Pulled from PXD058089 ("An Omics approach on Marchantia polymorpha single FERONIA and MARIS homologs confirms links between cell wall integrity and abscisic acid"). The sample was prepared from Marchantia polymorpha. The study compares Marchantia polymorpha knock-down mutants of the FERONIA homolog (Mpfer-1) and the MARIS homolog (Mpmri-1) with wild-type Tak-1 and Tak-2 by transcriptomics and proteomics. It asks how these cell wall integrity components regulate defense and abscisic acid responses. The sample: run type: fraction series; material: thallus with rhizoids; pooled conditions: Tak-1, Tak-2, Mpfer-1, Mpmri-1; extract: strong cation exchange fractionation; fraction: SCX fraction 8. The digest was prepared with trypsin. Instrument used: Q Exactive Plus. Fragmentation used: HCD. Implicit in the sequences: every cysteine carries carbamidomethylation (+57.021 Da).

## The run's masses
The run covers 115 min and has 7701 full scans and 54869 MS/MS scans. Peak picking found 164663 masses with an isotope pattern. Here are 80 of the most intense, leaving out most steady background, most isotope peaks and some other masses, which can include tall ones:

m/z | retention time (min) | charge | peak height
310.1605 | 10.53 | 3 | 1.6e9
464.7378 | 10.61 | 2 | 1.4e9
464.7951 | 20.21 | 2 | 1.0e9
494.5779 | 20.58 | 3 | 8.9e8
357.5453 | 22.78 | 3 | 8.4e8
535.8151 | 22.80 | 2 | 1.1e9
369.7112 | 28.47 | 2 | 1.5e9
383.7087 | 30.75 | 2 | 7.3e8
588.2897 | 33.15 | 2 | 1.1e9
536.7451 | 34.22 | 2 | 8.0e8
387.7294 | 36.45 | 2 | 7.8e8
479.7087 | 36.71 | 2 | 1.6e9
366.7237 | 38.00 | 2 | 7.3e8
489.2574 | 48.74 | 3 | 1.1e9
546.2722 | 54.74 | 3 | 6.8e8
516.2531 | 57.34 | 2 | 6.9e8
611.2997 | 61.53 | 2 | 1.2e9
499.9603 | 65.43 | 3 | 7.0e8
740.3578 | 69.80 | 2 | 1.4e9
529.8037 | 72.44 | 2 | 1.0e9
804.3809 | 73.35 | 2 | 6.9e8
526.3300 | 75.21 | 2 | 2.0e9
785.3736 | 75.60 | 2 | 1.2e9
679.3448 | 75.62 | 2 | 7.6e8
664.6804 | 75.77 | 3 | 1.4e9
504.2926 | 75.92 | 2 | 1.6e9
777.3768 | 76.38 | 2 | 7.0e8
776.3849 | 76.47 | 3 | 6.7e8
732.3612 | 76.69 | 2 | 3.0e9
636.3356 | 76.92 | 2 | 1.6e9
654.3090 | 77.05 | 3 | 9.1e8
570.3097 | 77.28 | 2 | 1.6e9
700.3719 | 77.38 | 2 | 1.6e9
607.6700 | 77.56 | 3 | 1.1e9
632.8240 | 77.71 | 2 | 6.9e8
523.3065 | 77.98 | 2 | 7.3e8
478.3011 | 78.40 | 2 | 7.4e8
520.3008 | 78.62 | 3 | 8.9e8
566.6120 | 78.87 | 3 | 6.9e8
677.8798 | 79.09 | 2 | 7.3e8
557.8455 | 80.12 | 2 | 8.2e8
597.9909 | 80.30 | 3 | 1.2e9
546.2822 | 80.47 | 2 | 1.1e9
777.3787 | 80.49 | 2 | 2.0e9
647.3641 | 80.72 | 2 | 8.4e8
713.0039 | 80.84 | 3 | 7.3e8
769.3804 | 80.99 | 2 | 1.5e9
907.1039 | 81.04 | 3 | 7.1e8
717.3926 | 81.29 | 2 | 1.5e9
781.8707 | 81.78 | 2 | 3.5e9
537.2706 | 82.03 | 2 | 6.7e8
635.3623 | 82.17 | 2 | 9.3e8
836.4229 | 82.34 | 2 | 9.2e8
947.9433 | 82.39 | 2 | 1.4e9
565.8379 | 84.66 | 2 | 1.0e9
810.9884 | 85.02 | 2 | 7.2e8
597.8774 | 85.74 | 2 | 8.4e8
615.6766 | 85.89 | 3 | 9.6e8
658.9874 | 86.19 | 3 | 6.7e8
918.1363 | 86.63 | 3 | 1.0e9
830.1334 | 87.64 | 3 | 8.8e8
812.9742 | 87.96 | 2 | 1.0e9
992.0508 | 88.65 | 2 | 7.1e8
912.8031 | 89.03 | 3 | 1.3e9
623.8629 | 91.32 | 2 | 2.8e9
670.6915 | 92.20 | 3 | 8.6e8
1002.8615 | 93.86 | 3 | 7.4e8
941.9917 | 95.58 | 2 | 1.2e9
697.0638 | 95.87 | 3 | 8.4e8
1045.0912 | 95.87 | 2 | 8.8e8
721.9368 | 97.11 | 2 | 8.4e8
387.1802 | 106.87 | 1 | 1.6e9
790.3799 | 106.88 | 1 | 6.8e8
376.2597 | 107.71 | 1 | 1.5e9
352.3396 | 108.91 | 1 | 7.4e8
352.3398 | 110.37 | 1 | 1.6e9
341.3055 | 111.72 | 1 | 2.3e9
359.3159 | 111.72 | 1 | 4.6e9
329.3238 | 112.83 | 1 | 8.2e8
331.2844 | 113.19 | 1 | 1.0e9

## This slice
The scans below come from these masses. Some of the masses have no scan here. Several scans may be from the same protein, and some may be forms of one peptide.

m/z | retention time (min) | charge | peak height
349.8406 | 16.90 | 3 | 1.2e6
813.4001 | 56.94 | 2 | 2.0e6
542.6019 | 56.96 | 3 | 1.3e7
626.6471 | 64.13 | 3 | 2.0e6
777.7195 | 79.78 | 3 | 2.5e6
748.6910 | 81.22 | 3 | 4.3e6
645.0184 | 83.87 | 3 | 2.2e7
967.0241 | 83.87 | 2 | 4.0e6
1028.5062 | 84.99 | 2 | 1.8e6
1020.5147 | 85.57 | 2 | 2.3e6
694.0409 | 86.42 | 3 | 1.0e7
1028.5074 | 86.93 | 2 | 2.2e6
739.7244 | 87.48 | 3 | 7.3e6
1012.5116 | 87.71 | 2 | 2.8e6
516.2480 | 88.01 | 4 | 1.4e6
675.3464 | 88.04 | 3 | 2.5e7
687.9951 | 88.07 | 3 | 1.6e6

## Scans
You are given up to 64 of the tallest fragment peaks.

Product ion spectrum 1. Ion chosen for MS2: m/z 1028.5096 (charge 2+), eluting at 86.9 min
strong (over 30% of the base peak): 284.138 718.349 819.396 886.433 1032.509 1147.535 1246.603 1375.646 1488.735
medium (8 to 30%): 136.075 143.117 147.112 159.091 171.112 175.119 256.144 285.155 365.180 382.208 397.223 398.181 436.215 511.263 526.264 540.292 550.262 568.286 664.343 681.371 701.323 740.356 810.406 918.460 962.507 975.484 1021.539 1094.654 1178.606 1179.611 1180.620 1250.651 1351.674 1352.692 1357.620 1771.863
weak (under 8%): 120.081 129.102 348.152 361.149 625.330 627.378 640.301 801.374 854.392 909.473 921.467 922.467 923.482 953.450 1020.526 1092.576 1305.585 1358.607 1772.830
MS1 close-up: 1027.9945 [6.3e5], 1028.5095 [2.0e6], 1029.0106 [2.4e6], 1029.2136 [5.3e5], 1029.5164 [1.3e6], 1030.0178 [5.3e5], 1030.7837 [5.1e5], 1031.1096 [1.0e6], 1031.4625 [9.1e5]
Marked peaks: 147.11 = y1 +K | 365.18 = y2 +W(diox) | 436.22 = y3 +A | 550.26 = y4 +N | 718.35 = y6 +PA | 819.40 = y7 +T | 918.46 = y8 +V | 975.48 = y9 +G | 1032.51 = y10 +G | 1147.54 = y11 +D | 1246.60 = y12 +V | 1375.65 = y13 +E | 1488.74 = y14 +I | 1771.86 = y16 +PW | 886.43 = y16++ | 171.11 = b2 +GI | 285.16 = b3 +N | 382.21 = b4 +P | 568.29 = b5 +W | 681.37 = b6 +I | 810.41 = b7 +E | 909.47 = b8 +V | 129.10 = y1-H2O | 348.15 = y2-NH3 | 701.32 = y6-NH3 | 1357.62 = y13-H2O | 1358.61 = y13-NH3 | 664.34 = b6-NH3 | 143.12 = a2 | 540.29 = a5 | 256.14 = internal-PW-CO | 284.14 = internal-PW | 397.22 = internal-PWI | 398.18 = internal-NPW | 511.26 = internal-INPW | 526.26 = internal-PWIE | 625.33 = internal-PWIEV | 740.36 = internal-PWIEVD | 159.09 = W immonium
Ranked matches:
- GINPWIEVDGGVTPANAW(diox)K, probability 0.90
Source protein: ribulose-phosphate 3-epimerase (AXG93_763s1190, A0A176WRD6)

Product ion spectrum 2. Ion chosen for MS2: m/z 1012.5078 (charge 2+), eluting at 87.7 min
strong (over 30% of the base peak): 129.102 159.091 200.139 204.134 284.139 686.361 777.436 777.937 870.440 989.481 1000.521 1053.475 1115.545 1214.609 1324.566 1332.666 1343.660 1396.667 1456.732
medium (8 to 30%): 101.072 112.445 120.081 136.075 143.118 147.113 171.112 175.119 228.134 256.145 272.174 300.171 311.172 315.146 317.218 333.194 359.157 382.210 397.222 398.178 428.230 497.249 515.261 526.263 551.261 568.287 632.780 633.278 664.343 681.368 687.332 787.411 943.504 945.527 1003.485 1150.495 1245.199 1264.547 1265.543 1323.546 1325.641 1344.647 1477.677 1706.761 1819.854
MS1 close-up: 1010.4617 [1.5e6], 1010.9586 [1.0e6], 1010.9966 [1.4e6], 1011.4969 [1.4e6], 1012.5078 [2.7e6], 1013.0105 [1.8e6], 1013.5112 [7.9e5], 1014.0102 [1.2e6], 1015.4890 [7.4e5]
Relative to scan 1, the neutral mass is about 32.00 Da lighter. Recurring here: that scan's b2, b4, b5, b6 and y1. Moved by the same mass: scan 1's y6 to 686.36, y7 to 787.41, y10 to 1000.52, y11 to 1115.55, y12 to 1214.61.
Marked peaks: 147.11 = y1 +K | 333.19 = y2 +W | 686.36 = y6 | 787.41 = y7 +T | 943.50 = y9 +GV | 1000.52 = y10 +G | 1115.55 = y11 +D | 1214.61 = y12 +V | 1343.66 = y13 +E | 1456.73 = y14 +I | 870.44 = y16++ +PW | 171.11 = b2 +GI | 382.21 = b4 +NP | 568.29 = b5 +W | 681.37 = b6 +I | 129.10 = y1-H2O | 1325.64 = y13-H2O | 551.26 = b5-NH3 | 664.34 = b6-NH3 | 143.12 = a2 | 397.22 = internal-PWI | 526.26 = internal-PWIE | 159.09 = W immonium
Ranked matches:
- GINPWIEVDGGVTPANAWK, probability 0.90
Source protein: ribulose-phosphate 3-epimerase (AXG93_763s1190, A0A176WRD6)

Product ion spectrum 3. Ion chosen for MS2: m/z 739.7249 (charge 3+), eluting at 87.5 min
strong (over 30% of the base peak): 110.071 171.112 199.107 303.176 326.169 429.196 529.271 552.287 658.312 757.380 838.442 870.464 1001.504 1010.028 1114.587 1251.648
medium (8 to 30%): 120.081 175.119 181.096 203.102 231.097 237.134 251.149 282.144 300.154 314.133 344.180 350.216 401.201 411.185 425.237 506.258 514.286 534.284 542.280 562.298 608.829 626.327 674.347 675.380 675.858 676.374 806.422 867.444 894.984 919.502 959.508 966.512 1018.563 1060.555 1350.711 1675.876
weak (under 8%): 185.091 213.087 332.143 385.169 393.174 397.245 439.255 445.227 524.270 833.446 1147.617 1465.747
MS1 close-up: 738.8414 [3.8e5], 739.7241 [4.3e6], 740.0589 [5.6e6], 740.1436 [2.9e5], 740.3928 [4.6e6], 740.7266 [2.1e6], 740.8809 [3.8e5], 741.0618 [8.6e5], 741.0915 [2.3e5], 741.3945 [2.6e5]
Marked peaks: 175.12 = y1 +R | 303.18 = y2 +Q | 529.27 = y4 +PE | 658.31 = y5 +E | 757.38 = y6 +V | 870.46 = y7 +I | 1001.50 = y8 +M | 1114.59 = y9 +L | 1251.65 = y10 +H | 626.33 = y10++ | 1350.71 = y11 +V | 675.86 = y11++ | 1465.75 = y12 +D | 1675.88 = y14 +PL | 838.44 = y14++ | 894.98 = y15++ +L | 959.51 = y16++ +E | 1010.03 = y17++ +T | 1060.56 = y18++ +T | 199.11 = b2 +PT | 300.15 = b3 +T | 429.20 = b4 +E | 542.28 = b5 +L | 867.44 = b8 +PLD | 966.51 = b9 +V | 552.29 = b10++ +H | 608.83 = b11++ +L | 674.35 = b12++ +M | 181.10 = b2-H2O | 282.14 = b3-H2O | 411.19 = b4-H2O | 524.27 = b5-H2O | 171.11 = a2 | 401.20 = a4 | 514.29 = a5 | 185.09 = internal-TT-H2O | 203.10 = internal-TT | 213.09 = internal-TE-H2O | 231.10 = internal-TE | 237.13 = internal-VH | 251.15 = internal-HL | 314.13 = internal-TTE-H2O | 326.17 = internal-PLD | 332.14 = internal-TTE | 344.18 = internal-TEL | 350.22 = internal-VHL | 425.24 = internal-PLDV | 439.26 = internal-LPLD | 445.23 = internal-TTEL | 562.30 = internal-PLDVH | 675.38 = internal-PLDVHL | 110.07 = H immonium
Ranked matches:
- PTTELPLDVHLMIVEPEQR, probability 0.99
Source protein: ribulose-phosphate 3-epimerase (AXG93_763s1190, A0A176WRD6)

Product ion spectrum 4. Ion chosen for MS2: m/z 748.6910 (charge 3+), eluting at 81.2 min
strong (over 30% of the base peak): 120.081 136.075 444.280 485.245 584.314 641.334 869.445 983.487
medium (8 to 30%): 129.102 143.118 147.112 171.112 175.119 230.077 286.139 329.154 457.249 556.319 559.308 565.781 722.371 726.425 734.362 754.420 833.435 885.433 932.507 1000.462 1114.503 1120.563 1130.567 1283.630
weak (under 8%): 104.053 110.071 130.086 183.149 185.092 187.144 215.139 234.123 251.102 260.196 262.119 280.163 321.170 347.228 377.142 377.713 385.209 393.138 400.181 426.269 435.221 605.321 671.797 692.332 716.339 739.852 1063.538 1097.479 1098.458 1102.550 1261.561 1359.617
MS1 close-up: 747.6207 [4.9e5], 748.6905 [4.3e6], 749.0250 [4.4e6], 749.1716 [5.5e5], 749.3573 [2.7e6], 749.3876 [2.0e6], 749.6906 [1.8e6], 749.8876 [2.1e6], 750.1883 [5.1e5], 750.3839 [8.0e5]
Marked peaks: 147.11 = y1 +K | 260.20 = y2 +L | 347.23 = y3 +S | 444.28 = y4 +P | 559.31 = y5 +D | 722.37 = y6 +Y | 885.43 = y7 +Y | 1000.46 = y8 +D | 1114.50 = y9 +N | 1261.56 = y10 +F | 329.15 = b3 +RGD | 485.25 = b5 +GV | 584.31 = b6 +V | 641.33 = b7 +G | 321.17 = b7++ | 754.42 = b8 +L | 377.71 = b8++ | 869.45 = b9 +D | 435.22 = b9++ | 983.49 = b10 +N | 565.78 = b11++ +F | 1359.62 = b13 +ND | 129.10 = y1-H2O | 130.09 = y1-NH3 | 426.27 = y4-H2O | 1097.48 = y9-NH3 | 234.12 = b5-H2O++ | 671.80 = b13-NH3++ | 457.25 = a5 | 556.32 = a6 | 726.43 = a8 | 143.12 = internal-GL-CO | 171.11 = internal-GL | 185.09 = internal-PS | 230.08 = internal-DN | 262.12 = internal-NF | 286.14 = internal-GLD | 377.14 = internal-DNF | 385.21 = internal-VGLD | 393.14 = internal-NDY | 400.18 = internal-GLDN | 120.08 = F immonium | 136.08 = Y immonium
Ranked matches:
- RGDGVVGLDNFNDYYDPSLK, probability 0.99
Source protein: UDP-glucuronate 4-epimerase (AXG93_115s1790, A0A176W5Y2)

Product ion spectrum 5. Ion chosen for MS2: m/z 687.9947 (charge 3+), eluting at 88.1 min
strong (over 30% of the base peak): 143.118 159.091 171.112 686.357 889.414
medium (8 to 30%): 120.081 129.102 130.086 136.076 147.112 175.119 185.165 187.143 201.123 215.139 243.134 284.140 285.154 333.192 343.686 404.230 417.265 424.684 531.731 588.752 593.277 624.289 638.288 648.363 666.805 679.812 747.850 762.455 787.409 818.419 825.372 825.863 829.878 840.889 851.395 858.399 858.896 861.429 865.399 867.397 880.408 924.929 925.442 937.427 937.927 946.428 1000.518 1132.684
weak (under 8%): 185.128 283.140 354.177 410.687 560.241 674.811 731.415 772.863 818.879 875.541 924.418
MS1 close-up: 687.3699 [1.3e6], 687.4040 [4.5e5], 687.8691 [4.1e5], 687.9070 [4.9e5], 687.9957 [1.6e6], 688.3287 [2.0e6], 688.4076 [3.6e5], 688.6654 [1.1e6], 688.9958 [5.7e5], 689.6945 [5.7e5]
Relative to scan 2, this peptide measures about 37.96 Da heavier. The peaks in common include scan 2's b2, y1, y2, y6, y7 and y10. Shifted by that mass, divided by the ion's charge: scan 2's y16++ to 889.41.
Marked peaks: 147.11 = y1 +K | 333.19 = y2 +W | 404.23 = y3 +A | 686.36 = y6 +PAN | 343.69 = y6++ | 787.41 = y7 +T | 1000.52 = y10 +GGV | 747.85 = y14++ | 840.89 = y15++ +W | 889.41 = y16++ +P | 593.28 = y16+++ | 946.43 = y17++ +N | 171.11 = b2 +GI | 285.15 = b3 +N | 129.10 = y1-H2O | 130.09 = y1-NH3 | 880.41 = y16-H2O++ | 937.43 = y17-H2O++ | 937.93 = y17-NH3++ | 143.12 = a2 | 201.12 = internal-VT | 283.14 = internal-PAN | 284.14 = internal-PW | 354.18 = internal-PANA | 159.09 = W immonium
Ranked matches:
- GINPWIEVDGGVTPANAWK, carrying a calcium ion in place of two protons (+37.947 Da) at an undetermined site, probability 0.90
Source protein: ribulose-phosphate 3-epimerase (AXG93_763s1190, A0A176WRD6)

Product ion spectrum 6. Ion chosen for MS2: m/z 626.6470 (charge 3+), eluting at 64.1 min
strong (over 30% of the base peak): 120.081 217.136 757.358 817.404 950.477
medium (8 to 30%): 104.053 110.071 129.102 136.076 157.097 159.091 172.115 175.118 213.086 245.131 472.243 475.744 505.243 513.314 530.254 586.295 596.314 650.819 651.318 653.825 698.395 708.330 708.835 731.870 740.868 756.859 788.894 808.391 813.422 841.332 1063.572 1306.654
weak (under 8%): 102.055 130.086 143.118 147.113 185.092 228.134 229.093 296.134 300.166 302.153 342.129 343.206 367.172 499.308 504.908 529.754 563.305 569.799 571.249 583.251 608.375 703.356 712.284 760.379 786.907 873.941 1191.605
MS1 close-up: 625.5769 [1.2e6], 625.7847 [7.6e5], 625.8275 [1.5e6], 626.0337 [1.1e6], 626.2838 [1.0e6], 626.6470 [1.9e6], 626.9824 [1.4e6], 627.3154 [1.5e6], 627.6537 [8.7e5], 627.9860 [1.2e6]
Marked peaks: 175.12 = y1 +R | 513.31 = y5 | 698.40 = y7 +NA | 813.42 = y8 +D | 950.48 = y9 +H | 475.74 = y9++ | 1063.57 = y10 +I | 1191.61 = y12 +GA | 596.31 = y12++ | 1306.65 = y13 +D | 653.83 = y13++ | 703.36 = y14++ +V | 731.87 = y15++ +G | 760.38 = y16++ +G | 788.89 = y17++ +G | 817.40 = y18++ +G | 873.94 = y19++ +L | 245.13 = b2 +ML | 302.15 = b3 +G | 808.39 = y18-H2O++ | 217.14 = a2 | 129.10 = internal-GV-CO | 157.10 = internal-GV | 228.13 = internal-LGG | 229.09 = internal-GGGG | 104.05 = M immonium | 110.07 = H immonium
Ranked matches:
- MLGGGGVDGAIHDNAGPALR, probability 0.99
Source protein: Macro domain-containing protein (Mp_5g11550, A0AAF6BHB4)
Probable co-eluting peptide: ASHATDEEFPDEIDTPMDRPAR, 4+, precursor 625.78. Ions: 296.13 = b3 | 343.21 = y3 | 367.17 = b4 | 499.31 = y4 | 712.28 = b7 | 841.33 = b8

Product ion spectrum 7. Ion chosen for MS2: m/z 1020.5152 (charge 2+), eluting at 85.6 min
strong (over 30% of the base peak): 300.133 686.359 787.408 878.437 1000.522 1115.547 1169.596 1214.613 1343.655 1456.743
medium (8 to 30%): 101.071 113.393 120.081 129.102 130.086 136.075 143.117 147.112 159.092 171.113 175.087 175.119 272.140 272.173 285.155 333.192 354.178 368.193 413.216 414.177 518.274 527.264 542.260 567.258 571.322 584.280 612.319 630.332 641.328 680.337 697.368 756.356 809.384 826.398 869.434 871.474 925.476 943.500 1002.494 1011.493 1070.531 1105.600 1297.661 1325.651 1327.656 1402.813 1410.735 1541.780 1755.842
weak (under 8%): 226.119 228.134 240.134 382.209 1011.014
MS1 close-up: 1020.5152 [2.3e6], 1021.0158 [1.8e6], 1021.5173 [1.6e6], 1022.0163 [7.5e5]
Compared with scan 2, the neutral mass is about 16.01 Da heavier. Shared peaks include that scan's y6, y7, y9, y10, y11, y12, y13 and y14. Shifted by that mass, divided by the ion's charge: scan 2's b6 to 697.37, y16++ to 878.44.
Marked peaks: 147.11 = y1 +K | 333.19 = y2 +W | 518.27 = y4 +NA | 686.36 = y6 +PA | 787.41 = y7 +T | 943.50 = y9 +GV | 1000.52 = y10 +G | 1115.55 = y11 +D | 1214.61 = y12 +V | 1343.66 = y13 +E | 1456.74 = y14 +I | 878.44 = y16++ +PW(ox) | 171.11 = b2 +GI | 285.16 = b3 +N | 382.21 = b4 +P | 584.28 = b5 +W(ox) | 697.37 = b6 +I | 826.40 = b7 +E | 925.48 = b8 +V | 129.10 = y1-H2O | 130.09 = y1-NH3 | 1325.65 = y13-H2O | 869.43 = y16-H2O++ | 567.26 = b5-NH3 | 680.34 = b6-NH3 | 809.38 = b7-NH3 | 143.12 = a2 | 228.13 = internal-IN | 272.14 = internal-PW(ox)-CO | 300.13 = internal-PW(ox) | 354.18 = internal-PANA | 413.22 = internal-PW(ox)I | 414.18 = internal-NPW(ox) | 527.26 = internal-INPW(ox) | 542.26 = internal-PW(ox)IE | 641.33 = internal-PW(ox)IEV | 756.36 = internal-PW(ox)IEVD | 159.09 = W immonium
Ranked matches:
- GINPW(ox)IEVDGGVTPANAWK, probability 0.75
- another sequence or form, probability 0.25
Source protein: ribulose-phosphate 3-epimerase (AXG93_763s1190, A0A176WRD6), if the peptide is right

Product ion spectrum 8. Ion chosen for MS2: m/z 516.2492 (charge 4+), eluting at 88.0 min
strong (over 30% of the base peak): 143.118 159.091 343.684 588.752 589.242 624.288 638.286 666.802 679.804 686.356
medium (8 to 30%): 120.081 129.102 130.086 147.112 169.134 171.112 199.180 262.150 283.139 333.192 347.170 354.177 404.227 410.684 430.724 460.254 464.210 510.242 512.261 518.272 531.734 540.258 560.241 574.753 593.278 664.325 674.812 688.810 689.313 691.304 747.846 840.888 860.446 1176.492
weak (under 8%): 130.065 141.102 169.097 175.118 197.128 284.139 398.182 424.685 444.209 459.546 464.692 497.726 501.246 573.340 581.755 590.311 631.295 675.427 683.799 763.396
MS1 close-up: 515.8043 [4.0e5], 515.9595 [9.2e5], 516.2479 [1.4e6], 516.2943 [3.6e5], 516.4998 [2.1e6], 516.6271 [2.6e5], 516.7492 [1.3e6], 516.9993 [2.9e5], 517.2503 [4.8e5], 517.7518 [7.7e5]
Same neutral mass as scan 5, at another charge and at about the same time. A modification may sit on another residue here, which would move the fragments between the two sites. Recurring here: that scan's b2, y1, y2, y3, y6, y6++, y14++ and y15++.
Marked peaks: 147.11 = y1 +K | 333.19 = y2 +W | 404.23 = y3 +A | 518.27 = y4 +N | 686.36 = y6 +PA | 343.68 = y6++ | 691.30 = y13++ | 747.85 = y14++ +I | 840.89 = y15++ +W | 171.11 = b2 +GI | 1176.49 = b11 | 129.10 = y1-H2O | 130.09 = y1-NH3 | 501.25 = y4-NH3 | 143.12 = a2 | 283.14 = internal-PAN | 354.18 = internal-PANA | 398.18 = internal-NPW | 540.26 = internal-PANAW | 159.09 = W immonium
Ranked matches:
- GINPWIEVDGGVTPANAWK with a calcium ion in place of two protons (+37.947 Da) (unlocalised), probability 0.90
Source protein: ribulose-phosphate 3-epimerase (AXG93_763s1190, A0A176WRD6)

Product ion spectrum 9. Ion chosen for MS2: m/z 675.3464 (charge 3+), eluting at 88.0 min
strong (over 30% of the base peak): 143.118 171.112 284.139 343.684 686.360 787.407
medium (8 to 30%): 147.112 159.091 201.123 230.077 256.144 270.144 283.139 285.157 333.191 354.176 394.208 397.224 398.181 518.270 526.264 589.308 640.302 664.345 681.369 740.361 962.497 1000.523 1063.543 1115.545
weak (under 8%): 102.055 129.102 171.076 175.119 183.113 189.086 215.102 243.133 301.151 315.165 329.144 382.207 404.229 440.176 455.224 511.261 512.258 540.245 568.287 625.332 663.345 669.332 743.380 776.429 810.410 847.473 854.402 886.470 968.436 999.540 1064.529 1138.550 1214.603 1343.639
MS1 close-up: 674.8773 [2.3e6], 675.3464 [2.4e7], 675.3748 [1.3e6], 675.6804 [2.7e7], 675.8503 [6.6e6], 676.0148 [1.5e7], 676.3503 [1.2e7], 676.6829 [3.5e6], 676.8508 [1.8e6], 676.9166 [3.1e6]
Same neutral mass as scan 2, at another charge and at about the same time. The peaks in common include scan 2's b6, y1, y2, y6, y7, y10, y11 and y12.
Marked peaks: 147.11 = y1 +K | 333.19 = y2 +W | 404.23 = y3 +A | 518.27 = y4 +N | 589.31 = y5 +A | 686.36 = y6 +P | 343.68 = y6++ | 787.41 = y7 +T | 394.21 = y7++ | 886.47 = y8 +V | 1000.52 = y10 +GG | 1115.55 = y11 +D | 1214.60 = y12 +V | 171.11 = b2 +GI | 285.16 = b3 +N | 382.21 = b4 +P | 568.29 = b5 +W | 681.37 = b6 +I | 810.41 = b7 +E | 1138.55 = b11 | 129.10 = y1-H2O | 664.35 = b6-NH3 | 143.12 = a2 | 183.11 = internal-VT-H2O | 201.12 = internal-VT | 215.10 = internal-VD | 230.08 = internal-DGG | 243.13 = internal-IE | 256.14 = internal-PW-CO | 270.14 = internal-TPA | 283.14 = internal-PAN | 284.14 = internal-PW | 315.17 = internal-GGVT | 329.14 = internal-VDGG | 354.18 = internal-PANA | 397.22 = internal-PWI | 398.18 = internal-NPW | 526.26 = internal-PWIE | 625.33 = internal-PWIEV | 740.36 = internal-PWIEVD | 102.06 = E immonium | 159.09 = W immonium
Ranked matches:
- GINPWIEVDGGVTPANAWK, probability 0.99
Source protein: ribulose-phosphate 3-epimerase (AXG93_763s1190, A0A176WRD6)

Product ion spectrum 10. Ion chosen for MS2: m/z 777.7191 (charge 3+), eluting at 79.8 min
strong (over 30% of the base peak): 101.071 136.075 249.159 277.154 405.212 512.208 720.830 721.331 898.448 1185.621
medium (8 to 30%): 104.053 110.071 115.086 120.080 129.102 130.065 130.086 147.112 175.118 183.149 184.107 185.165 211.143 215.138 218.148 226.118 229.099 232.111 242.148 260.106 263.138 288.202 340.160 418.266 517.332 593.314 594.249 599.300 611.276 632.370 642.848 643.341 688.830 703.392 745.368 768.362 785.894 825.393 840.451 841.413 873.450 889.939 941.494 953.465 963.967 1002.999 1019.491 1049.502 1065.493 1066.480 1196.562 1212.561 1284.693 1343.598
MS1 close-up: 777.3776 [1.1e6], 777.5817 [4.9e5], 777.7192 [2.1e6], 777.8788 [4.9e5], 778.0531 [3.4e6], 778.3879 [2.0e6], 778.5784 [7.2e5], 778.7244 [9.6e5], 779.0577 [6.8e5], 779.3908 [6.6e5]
Marked peaks: 147.11 = y1 +K | 218.15 = y2 +A | 418.27 = y4 +SL | 517.33 = y5 +V | 703.39 = y7 +AD | 840.45 = y8 +H | 941.49 = y9 +T | 1185.62 = y11 +PF | 593.31 = y11++ | 1284.69 = y12 +V | 642.85 = y12++ | 785.89 = y15++ +NGD | 898.45 = y17++ +PQ | 963.97 = y18++ +M | 277.15 = b2 +YI | 405.21 = b3 +Q | 129.10 = y1-H2O | 130.09 = y1-NH3 | 841.41 = y16-NH3++ | 889.94 = y17-NH3++ | 1019.49 = y19-NH3++ | 249.16 = a2 | 226.12 = internal-PQ | 229.10 = internal-MP | 232.11 = internal-QM-CO | 242.15 = internal-IQ | 260.11 = internal-QM | 340.16 = internal-PQN | 512.21 = internal-PQNGD | 611.28 = internal-PQNGDV | 101.07 = Q immonium | 104.05 = M immonium | 110.07 = H immonium | 120.08 = F immonium | 136.08 = Y immonium
Ranked matches:
- YIQMPQNGDVPFTHADVSLAK, probability 0.99
Source protein: UDP-glucuronate 4-epimerase (AXG93_115s1790, A0A176W5Y2)

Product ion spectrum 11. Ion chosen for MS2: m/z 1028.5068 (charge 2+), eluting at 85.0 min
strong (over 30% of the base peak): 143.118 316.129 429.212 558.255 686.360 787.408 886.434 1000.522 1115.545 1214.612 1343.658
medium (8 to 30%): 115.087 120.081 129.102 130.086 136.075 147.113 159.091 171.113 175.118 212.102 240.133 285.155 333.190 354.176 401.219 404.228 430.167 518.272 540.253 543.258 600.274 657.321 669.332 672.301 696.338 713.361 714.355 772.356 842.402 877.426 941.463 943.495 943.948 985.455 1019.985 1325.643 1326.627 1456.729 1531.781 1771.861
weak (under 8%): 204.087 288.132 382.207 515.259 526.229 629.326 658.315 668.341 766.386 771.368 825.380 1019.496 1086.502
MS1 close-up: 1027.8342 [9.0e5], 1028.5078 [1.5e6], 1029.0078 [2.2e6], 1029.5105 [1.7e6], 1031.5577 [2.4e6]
Same precursor as scan 1, but 2 min earlier. A modification may sit on another residue here, which would move the fragments between the two sites. Shared peaks include scan 1's b2, b3, b4, y1, y16 and y16++.
Marked peaks: 147.11 = y1 +K | 333.19 = y2 +W | 404.23 = y3 +A | 518.27 = y4 +N | 686.36 = y6 +PA | 787.41 = y7 +T | 943.50 = y9 +GV | 1000.52 = y10 +G | 1115.55 = y11 +D | 1214.61 = y12 +V | 1343.66 = y13 +E | 1456.73 = y14 +I | 1771.86 = y16 +PW(diox) | 886.43 = y16++ | 171.11 = b2 +GI | 285.16 = b3 +N | 382.21 = b4 +P | 600.27 = b5 +W(diox) | 713.36 = b6 +I | 842.40 = b7 +E | 941.46 = b8 +V | 129.10 = y1-H2O | 130.09 = y1-NH3 | 669.33 = y6-NH3 | 1325.64 = y13-H2O | 1326.63 = y13-NH3 | 877.43 = y16-H2O++ | 696.34 = b6-NH3 | 825.38 = b7-NH3 | 143.12 = a2 | 1019.50 = p-H2O++ | 212.10 = internal-NP | 288.13 = internal-PW(diox)-CO | 316.13 = internal-PW(diox) | 354.18 = internal-PANA | 429.21 = internal-PW(diox)I | 540.25 = internal-PANAW | 543.26 = internal-INPW(diox) | 558.26 = internal-PW(diox)IE | 657.32 = internal-PW(diox)IEV | 159.09 = W immonium
Ranked matches:
- GINPW(diox)IEVDGGVTPANAWK, probability 0.90
Source protein: ribulose-phosphate 3-epimerase (AXG93_763s1190, A0A176WRD6)

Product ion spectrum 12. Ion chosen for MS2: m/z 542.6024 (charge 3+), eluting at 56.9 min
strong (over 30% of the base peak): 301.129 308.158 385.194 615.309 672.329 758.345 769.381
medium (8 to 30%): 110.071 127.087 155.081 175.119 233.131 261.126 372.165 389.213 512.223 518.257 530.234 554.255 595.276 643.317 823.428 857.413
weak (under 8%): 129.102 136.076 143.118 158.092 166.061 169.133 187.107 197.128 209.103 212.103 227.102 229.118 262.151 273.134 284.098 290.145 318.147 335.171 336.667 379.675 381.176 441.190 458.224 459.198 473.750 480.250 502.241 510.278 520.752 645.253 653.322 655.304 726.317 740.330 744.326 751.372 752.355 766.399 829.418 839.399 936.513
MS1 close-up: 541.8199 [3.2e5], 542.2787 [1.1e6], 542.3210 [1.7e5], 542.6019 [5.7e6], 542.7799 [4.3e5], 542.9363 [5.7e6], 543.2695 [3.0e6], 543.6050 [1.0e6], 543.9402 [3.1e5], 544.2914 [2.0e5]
Marked peaks: 175.12 = y1 +R | 290.15 = y2 +D | 389.21 = y3 +V | 518.26 = y4 +E | 615.31 = y5 +P | 308.16 = y5++ | 672.33 = y6 +G | 336.67 = y6++ | 769.38 = y7 +P | 385.19 = y7++ | 301.13 = b2 +YH | 372.17 = b3 +A | 459.20 = b4 +S | 530.23 = b5 +A | 643.32 = b6 +I | 758.35 = b7 +D | 379.68 = b7++ | 857.41 = b8 +V | 158.09 = y1-NH3 | 655.30 = y6-NH3 | 751.37 = y7-H2O | 752.36 = y7-NH3 | 441.19 = b4-H2O | 512.22 = b5-H2O | 740.33 = b7-H2O | 839.40 = b8-H2O | 273.13 = a2 | 502.24 = a5 | 829.42 = a8 | 127.09 = internal-PG-CO | 155.08 = internal-PG | 169.13 = internal-VP-CO | 197.13 = internal-VP | 209.10 = internal-HA | 227.10 = internal-PE | 229.12 = internal-ID | 381.18 = internal-PGPE | 110.07 = H immonium | 136.08 = Y immonium
Ranked matches:
- YHASAIDVPGPEVDR, probability 0.99
Source protein: cyanoalanine nitrilase (AXG93_2415s1210, A0A176VW71)

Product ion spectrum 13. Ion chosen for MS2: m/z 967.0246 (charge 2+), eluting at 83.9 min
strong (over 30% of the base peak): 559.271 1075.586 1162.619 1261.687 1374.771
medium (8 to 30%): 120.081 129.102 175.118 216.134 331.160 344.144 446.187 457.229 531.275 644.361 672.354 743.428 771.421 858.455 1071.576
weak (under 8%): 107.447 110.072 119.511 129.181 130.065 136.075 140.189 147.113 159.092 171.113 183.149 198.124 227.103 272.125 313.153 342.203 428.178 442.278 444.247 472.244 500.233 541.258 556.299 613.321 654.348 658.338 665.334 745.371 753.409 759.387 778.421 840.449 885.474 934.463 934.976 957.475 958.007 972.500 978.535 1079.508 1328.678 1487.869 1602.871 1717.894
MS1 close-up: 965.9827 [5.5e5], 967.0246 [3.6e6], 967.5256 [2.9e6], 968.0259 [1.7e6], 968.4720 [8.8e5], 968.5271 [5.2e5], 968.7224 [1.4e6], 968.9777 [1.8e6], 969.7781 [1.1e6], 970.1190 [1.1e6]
Marked peaks: 175.12 = y1 +R | 665.33 = y6 | 778.42 = y7 +L | 978.54 = y9 +SI | 1075.59 = y10 +P | 1162.62 = y11 +S | 1261.69 = y12 +V | 1374.77 = y13 +I | 1602.87 = y15 +DI | 1717.89 = y16 +D | 216.13 = b2 +SK | 331.16 = b3 +D | 446.19 = b4 +D | 559.27 = b5 +I | 672.35 = b6 +I | 771.42 = b7 +V | 858.46 = b8 +S | 198.12 = b2-H2O | 313.15 = b3-H2O | 428.18 = b4-H2O | 541.26 = b5-H2O | 654.35 = b6-H2O | 753.41 = b7-H2O | 840.45 = b8-H2O | 531.28 = a5 | 644.36 = a6 | 743.43 = a7 | 958.01 = p-H2O++ | 272.13 = internal-SPS | 342.20 = internal-DII | 344.14 = internal-DDI | 457.23 = internal-DDII | 120.08 = F immonium
Ranked matches:
- SKDDIIVSPSILSANFAR, probability 0.99
Source protein: ribulose-phosphate 3-epimerase (AXG93_763s1190, A0A176WRD6)

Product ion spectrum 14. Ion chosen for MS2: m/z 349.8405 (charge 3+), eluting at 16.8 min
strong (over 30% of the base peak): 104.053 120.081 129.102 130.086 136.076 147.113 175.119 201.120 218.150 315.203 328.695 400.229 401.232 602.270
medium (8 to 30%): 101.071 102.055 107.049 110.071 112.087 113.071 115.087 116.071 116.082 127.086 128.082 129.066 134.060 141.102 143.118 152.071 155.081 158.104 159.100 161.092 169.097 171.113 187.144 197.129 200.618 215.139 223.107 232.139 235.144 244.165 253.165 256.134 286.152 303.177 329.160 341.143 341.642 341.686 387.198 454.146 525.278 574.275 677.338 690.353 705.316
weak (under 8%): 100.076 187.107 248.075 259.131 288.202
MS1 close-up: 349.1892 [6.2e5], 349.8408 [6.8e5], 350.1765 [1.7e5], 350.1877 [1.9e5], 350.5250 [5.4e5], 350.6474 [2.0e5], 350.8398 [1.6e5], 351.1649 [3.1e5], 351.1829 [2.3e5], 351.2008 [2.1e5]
Marked peaks: 147.11 = y1 +K | 218.15 = y2 +A | 315.20 = y3 +P | 158.10 = y3++ | 602.27 = b5 | 129.10 = y1-H2O | 130.09 = y1-NH3 | 201.12 = y2-NH3 | 253.17 = b2-NH3 | 127.09 = b2-NH3++ | 574.28 = a5 | 104.05 = M immonium | 112.09 = R-NH3 immonium
Ranked matches:
- IRDCGMPAK, probability 0.99
Source protein: Uncharacterized protein (AXG93_285s1230, A0A176VUB1)

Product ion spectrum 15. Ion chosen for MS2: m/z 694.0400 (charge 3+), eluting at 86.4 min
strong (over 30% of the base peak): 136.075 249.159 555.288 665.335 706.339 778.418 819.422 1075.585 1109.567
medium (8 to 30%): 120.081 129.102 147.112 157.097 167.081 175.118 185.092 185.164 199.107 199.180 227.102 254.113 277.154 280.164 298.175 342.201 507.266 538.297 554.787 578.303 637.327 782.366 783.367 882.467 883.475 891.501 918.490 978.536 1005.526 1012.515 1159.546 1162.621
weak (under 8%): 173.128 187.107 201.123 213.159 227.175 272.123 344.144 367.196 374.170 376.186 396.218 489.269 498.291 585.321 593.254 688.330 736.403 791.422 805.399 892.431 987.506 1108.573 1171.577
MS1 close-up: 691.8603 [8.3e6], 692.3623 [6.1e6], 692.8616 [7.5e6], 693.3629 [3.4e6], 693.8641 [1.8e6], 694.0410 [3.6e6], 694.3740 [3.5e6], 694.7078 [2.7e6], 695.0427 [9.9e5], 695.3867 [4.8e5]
Relative to scan 13, the neutral mass is about 147.06 Da heavier. The peaks in common include scan 13's y1, y6, y7, y9, y10 and y11. Shifted by that mass: scan 13's b4 to 593.25 (b5 here), b5 to 706.34 (b6 here), b6 to 819.42 (b7 here), b7 to 918.49 (b8 here), b8 to 1005.53 (b9 here).
Marked peaks: 175.12 = y1 +R | 507.27 = y4 +NFA | 578.30 = y5 +A | 665.34 = y6 +S | 778.42 = y7 +L | 891.50 = y8 +I | 978.54 = y9 +S | 1075.59 = y10 +P | 538.30 = y10++ | 1162.62 = y11 +S | 593.25 = b5 | 706.34 = b6 +I | 819.42 = b7 +I | 918.49 = b8 +V | 1005.53 = b9 +S | 688.33 = b6-H2O | 987.51 = b9-H2O | 157.10 = internal-SP-CO | 167.08 = internal-SP-H2O | 173.13 = internal-SI-CO | 185.09 = internal-SP | 185.16 = internal-IV-CO | 187.11 = internal-VS | 199.18 = internal-II-CO | 201.12 = internal-SI | 213.16 = internal-IV | 227.18 = internal-II | 254.11 = internal-SPS-H2O | 272.12 = internal-SPS | 280.16 = internal-PSI-H2O | 298.18 = internal-PSI | 342.20 = internal-DII | 344.14 = internal-DDI | 498.29 = internal-PSILS | 120.08 = F immonium
Ranked matches:
- FSKDDIIVSPSILSANFAR, probability 0.99
Source protein: ribulose-phosphate 3-epimerase (AXG93_763s1190, A0A176WRD6)

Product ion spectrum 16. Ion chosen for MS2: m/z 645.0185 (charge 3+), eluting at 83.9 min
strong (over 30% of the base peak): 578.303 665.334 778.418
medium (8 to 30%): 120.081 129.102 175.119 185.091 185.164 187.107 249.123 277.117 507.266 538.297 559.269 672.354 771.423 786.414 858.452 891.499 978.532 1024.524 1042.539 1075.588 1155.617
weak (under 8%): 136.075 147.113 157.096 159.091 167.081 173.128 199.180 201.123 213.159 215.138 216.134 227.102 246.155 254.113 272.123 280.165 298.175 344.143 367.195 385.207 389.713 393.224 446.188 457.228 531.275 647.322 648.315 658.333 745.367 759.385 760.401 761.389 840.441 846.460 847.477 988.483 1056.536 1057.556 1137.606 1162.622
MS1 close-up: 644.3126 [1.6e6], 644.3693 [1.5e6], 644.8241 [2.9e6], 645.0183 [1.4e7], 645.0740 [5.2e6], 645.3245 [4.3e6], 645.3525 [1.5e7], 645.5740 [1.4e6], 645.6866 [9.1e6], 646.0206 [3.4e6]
The same neutral mass as scan 13, in a different charge state and at about the same time. The peaks in common include that scan's b7, b8, y1, y6, y7, y9, y10 and y11.
Marked peaks: 175.12 = y1 +R | 246.16 = y2 +A | 393.22 = y3 +F | 507.27 = y4 +N | 578.30 = y5 +A | 665.33 = y6 +S | 778.42 = y7 +L | 389.71 = y7++ | 891.50 = y8 +I | 978.53 = y9 +S | 1075.59 = y10 +P | 538.30 = y10++ | 1162.62 = y11 +S | 216.13 = b2 +SK | 446.19 = b4 +DD | 559.27 = b5 +I | 672.35 = b6 +I | 771.42 = b7 +V | 858.45 = b8 +S | 1042.54 = b10 +PS | 1155.62 = b11 +I | 647.32 = y6-H2O | 648.32 = y6-NH3 | 760.40 = y7-H2O | 761.39 = y7-NH3 | 840.44 = b8-H2O | 1024.52 = b10-H2O | 1137.61 = b11-H2O | 531.28 = a5 | 157.10 = internal-SP-CO | 167.08 = internal-SP-H2O | 173.13 = internal-SI-CO | 185.09 = internal-SP | 185.16 = internal-IV-CO | 187.11 = internal-VS | 201.12 = internal-SI | 213.16 = internal-IV | 254.11 = internal-SPS-H2O | 272.12 = internal-SPS | 280.17 = internal-PSI-H2O | 298.18 = internal-PSI | 344.14 = internal-DDI | 385.21 = internal-SPSI | 457.23 = internal-DDII | 120.08 = F immonium
Ranked matches:
- SKDDIIVSPSILSANFAR, probability 0.98
Source protein: ribulose-phosphate 3-epimerase (AXG93_763s1190, A0A176WRD6)

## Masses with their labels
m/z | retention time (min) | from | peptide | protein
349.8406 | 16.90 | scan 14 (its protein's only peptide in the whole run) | IRDCGMPAK | Uncharacterized protein (A0A176VUB1) (rests on one peptide)
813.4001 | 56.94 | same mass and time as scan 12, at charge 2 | YHASAIDVPGPEVDR | cyanoalanine nitrilase (A0A176VW71)
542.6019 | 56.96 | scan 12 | YHASAIDVPGPEVDR | cyanoalanine nitrilase (A0A176VW71)
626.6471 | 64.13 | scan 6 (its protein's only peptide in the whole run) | MLGGGGVDGAIHDNAGPALR | Macro domain-containing protein (A0AAF6BHB4) (rests on one peptide)
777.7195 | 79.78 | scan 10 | YIQMPQNGDVPFTHADVSLAK | UDP-glucuronate 4-epimerase (A0A176W5Y2)
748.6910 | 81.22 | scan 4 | RGDGVVGLDNFNDYYDPSLK | UDP-glucuronate 4-epimerase (A0A176W5Y2)
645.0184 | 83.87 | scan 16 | SKDDIIVSPSILSANFAR | ribulose-phosphate 3-epimerase (A0A176WRD6)
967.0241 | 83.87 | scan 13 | SKDDIIVSPSILSANFAR | ribulose-phosphate 3-epimerase (A0A176WRD6)
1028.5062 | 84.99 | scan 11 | GINPW(diox)IEVDGGVTPANAWK | ribulose-phosphate 3-epimerase (A0A176WRD6)
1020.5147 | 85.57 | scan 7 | GINPW(ox)IEVDGGVTPANAWK (uncertain) | ribulose-phosphate 3-epimerase (A0A176WRD6), if the peptide is right
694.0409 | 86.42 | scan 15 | FSKDDIIVSPSILSANFAR | ribulose-phosphate 3-epimerase (A0A176WRD6)
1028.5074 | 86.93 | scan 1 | GINPWIEVDGGVTPANAW(diox)K | ribulose-phosphate 3-epimerase (A0A176WRD6)
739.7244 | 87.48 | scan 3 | PTTELPLDVHLMIVEPEQR | ribulose-phosphate 3-epimerase (A0A176WRD6)
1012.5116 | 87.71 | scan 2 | GINPWIEVDGGVTPANAWK | ribulose-phosphate 3-epimerase (A0A176WRD6)
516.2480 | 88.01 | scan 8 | GINPWIEVDGGVTPANAWK with a calcium ion in place of two protons (+37.947 Da); the site is not settled | ribulose-phosphate 3-epimerase (A0A176WRD6)
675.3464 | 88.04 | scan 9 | GINPWIEVDGGVTPANAWK | ribulose-phosphate 3-epimerase (A0A176WRD6)
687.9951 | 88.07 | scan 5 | GINPWIEVDGGVTPANAWK with a calcium ion in place of two protons (+37.947 Da); the site is not settled | ribulose-phosphate 3-epimerase (A0A176WRD6)

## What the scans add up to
- Scans 1, 2, 3, 5, 8, 9, 11, 13, 15 and 16: 4 peptides of ribulose-phosphate 3-epimerase (AXG93_763s1190, A0A176WRD6). These scans cover residues 242-260, 301-319 and 413-431 of its 470 residues. Scan 7 may belong here too.
- Scans 4 and 10: 2 peptides of UDP-glucuronate 4-epimerase (AXG93_115s1790, A0A176W5Y2). These scans cover residues 80-99 and 343-363 of its 393 residues.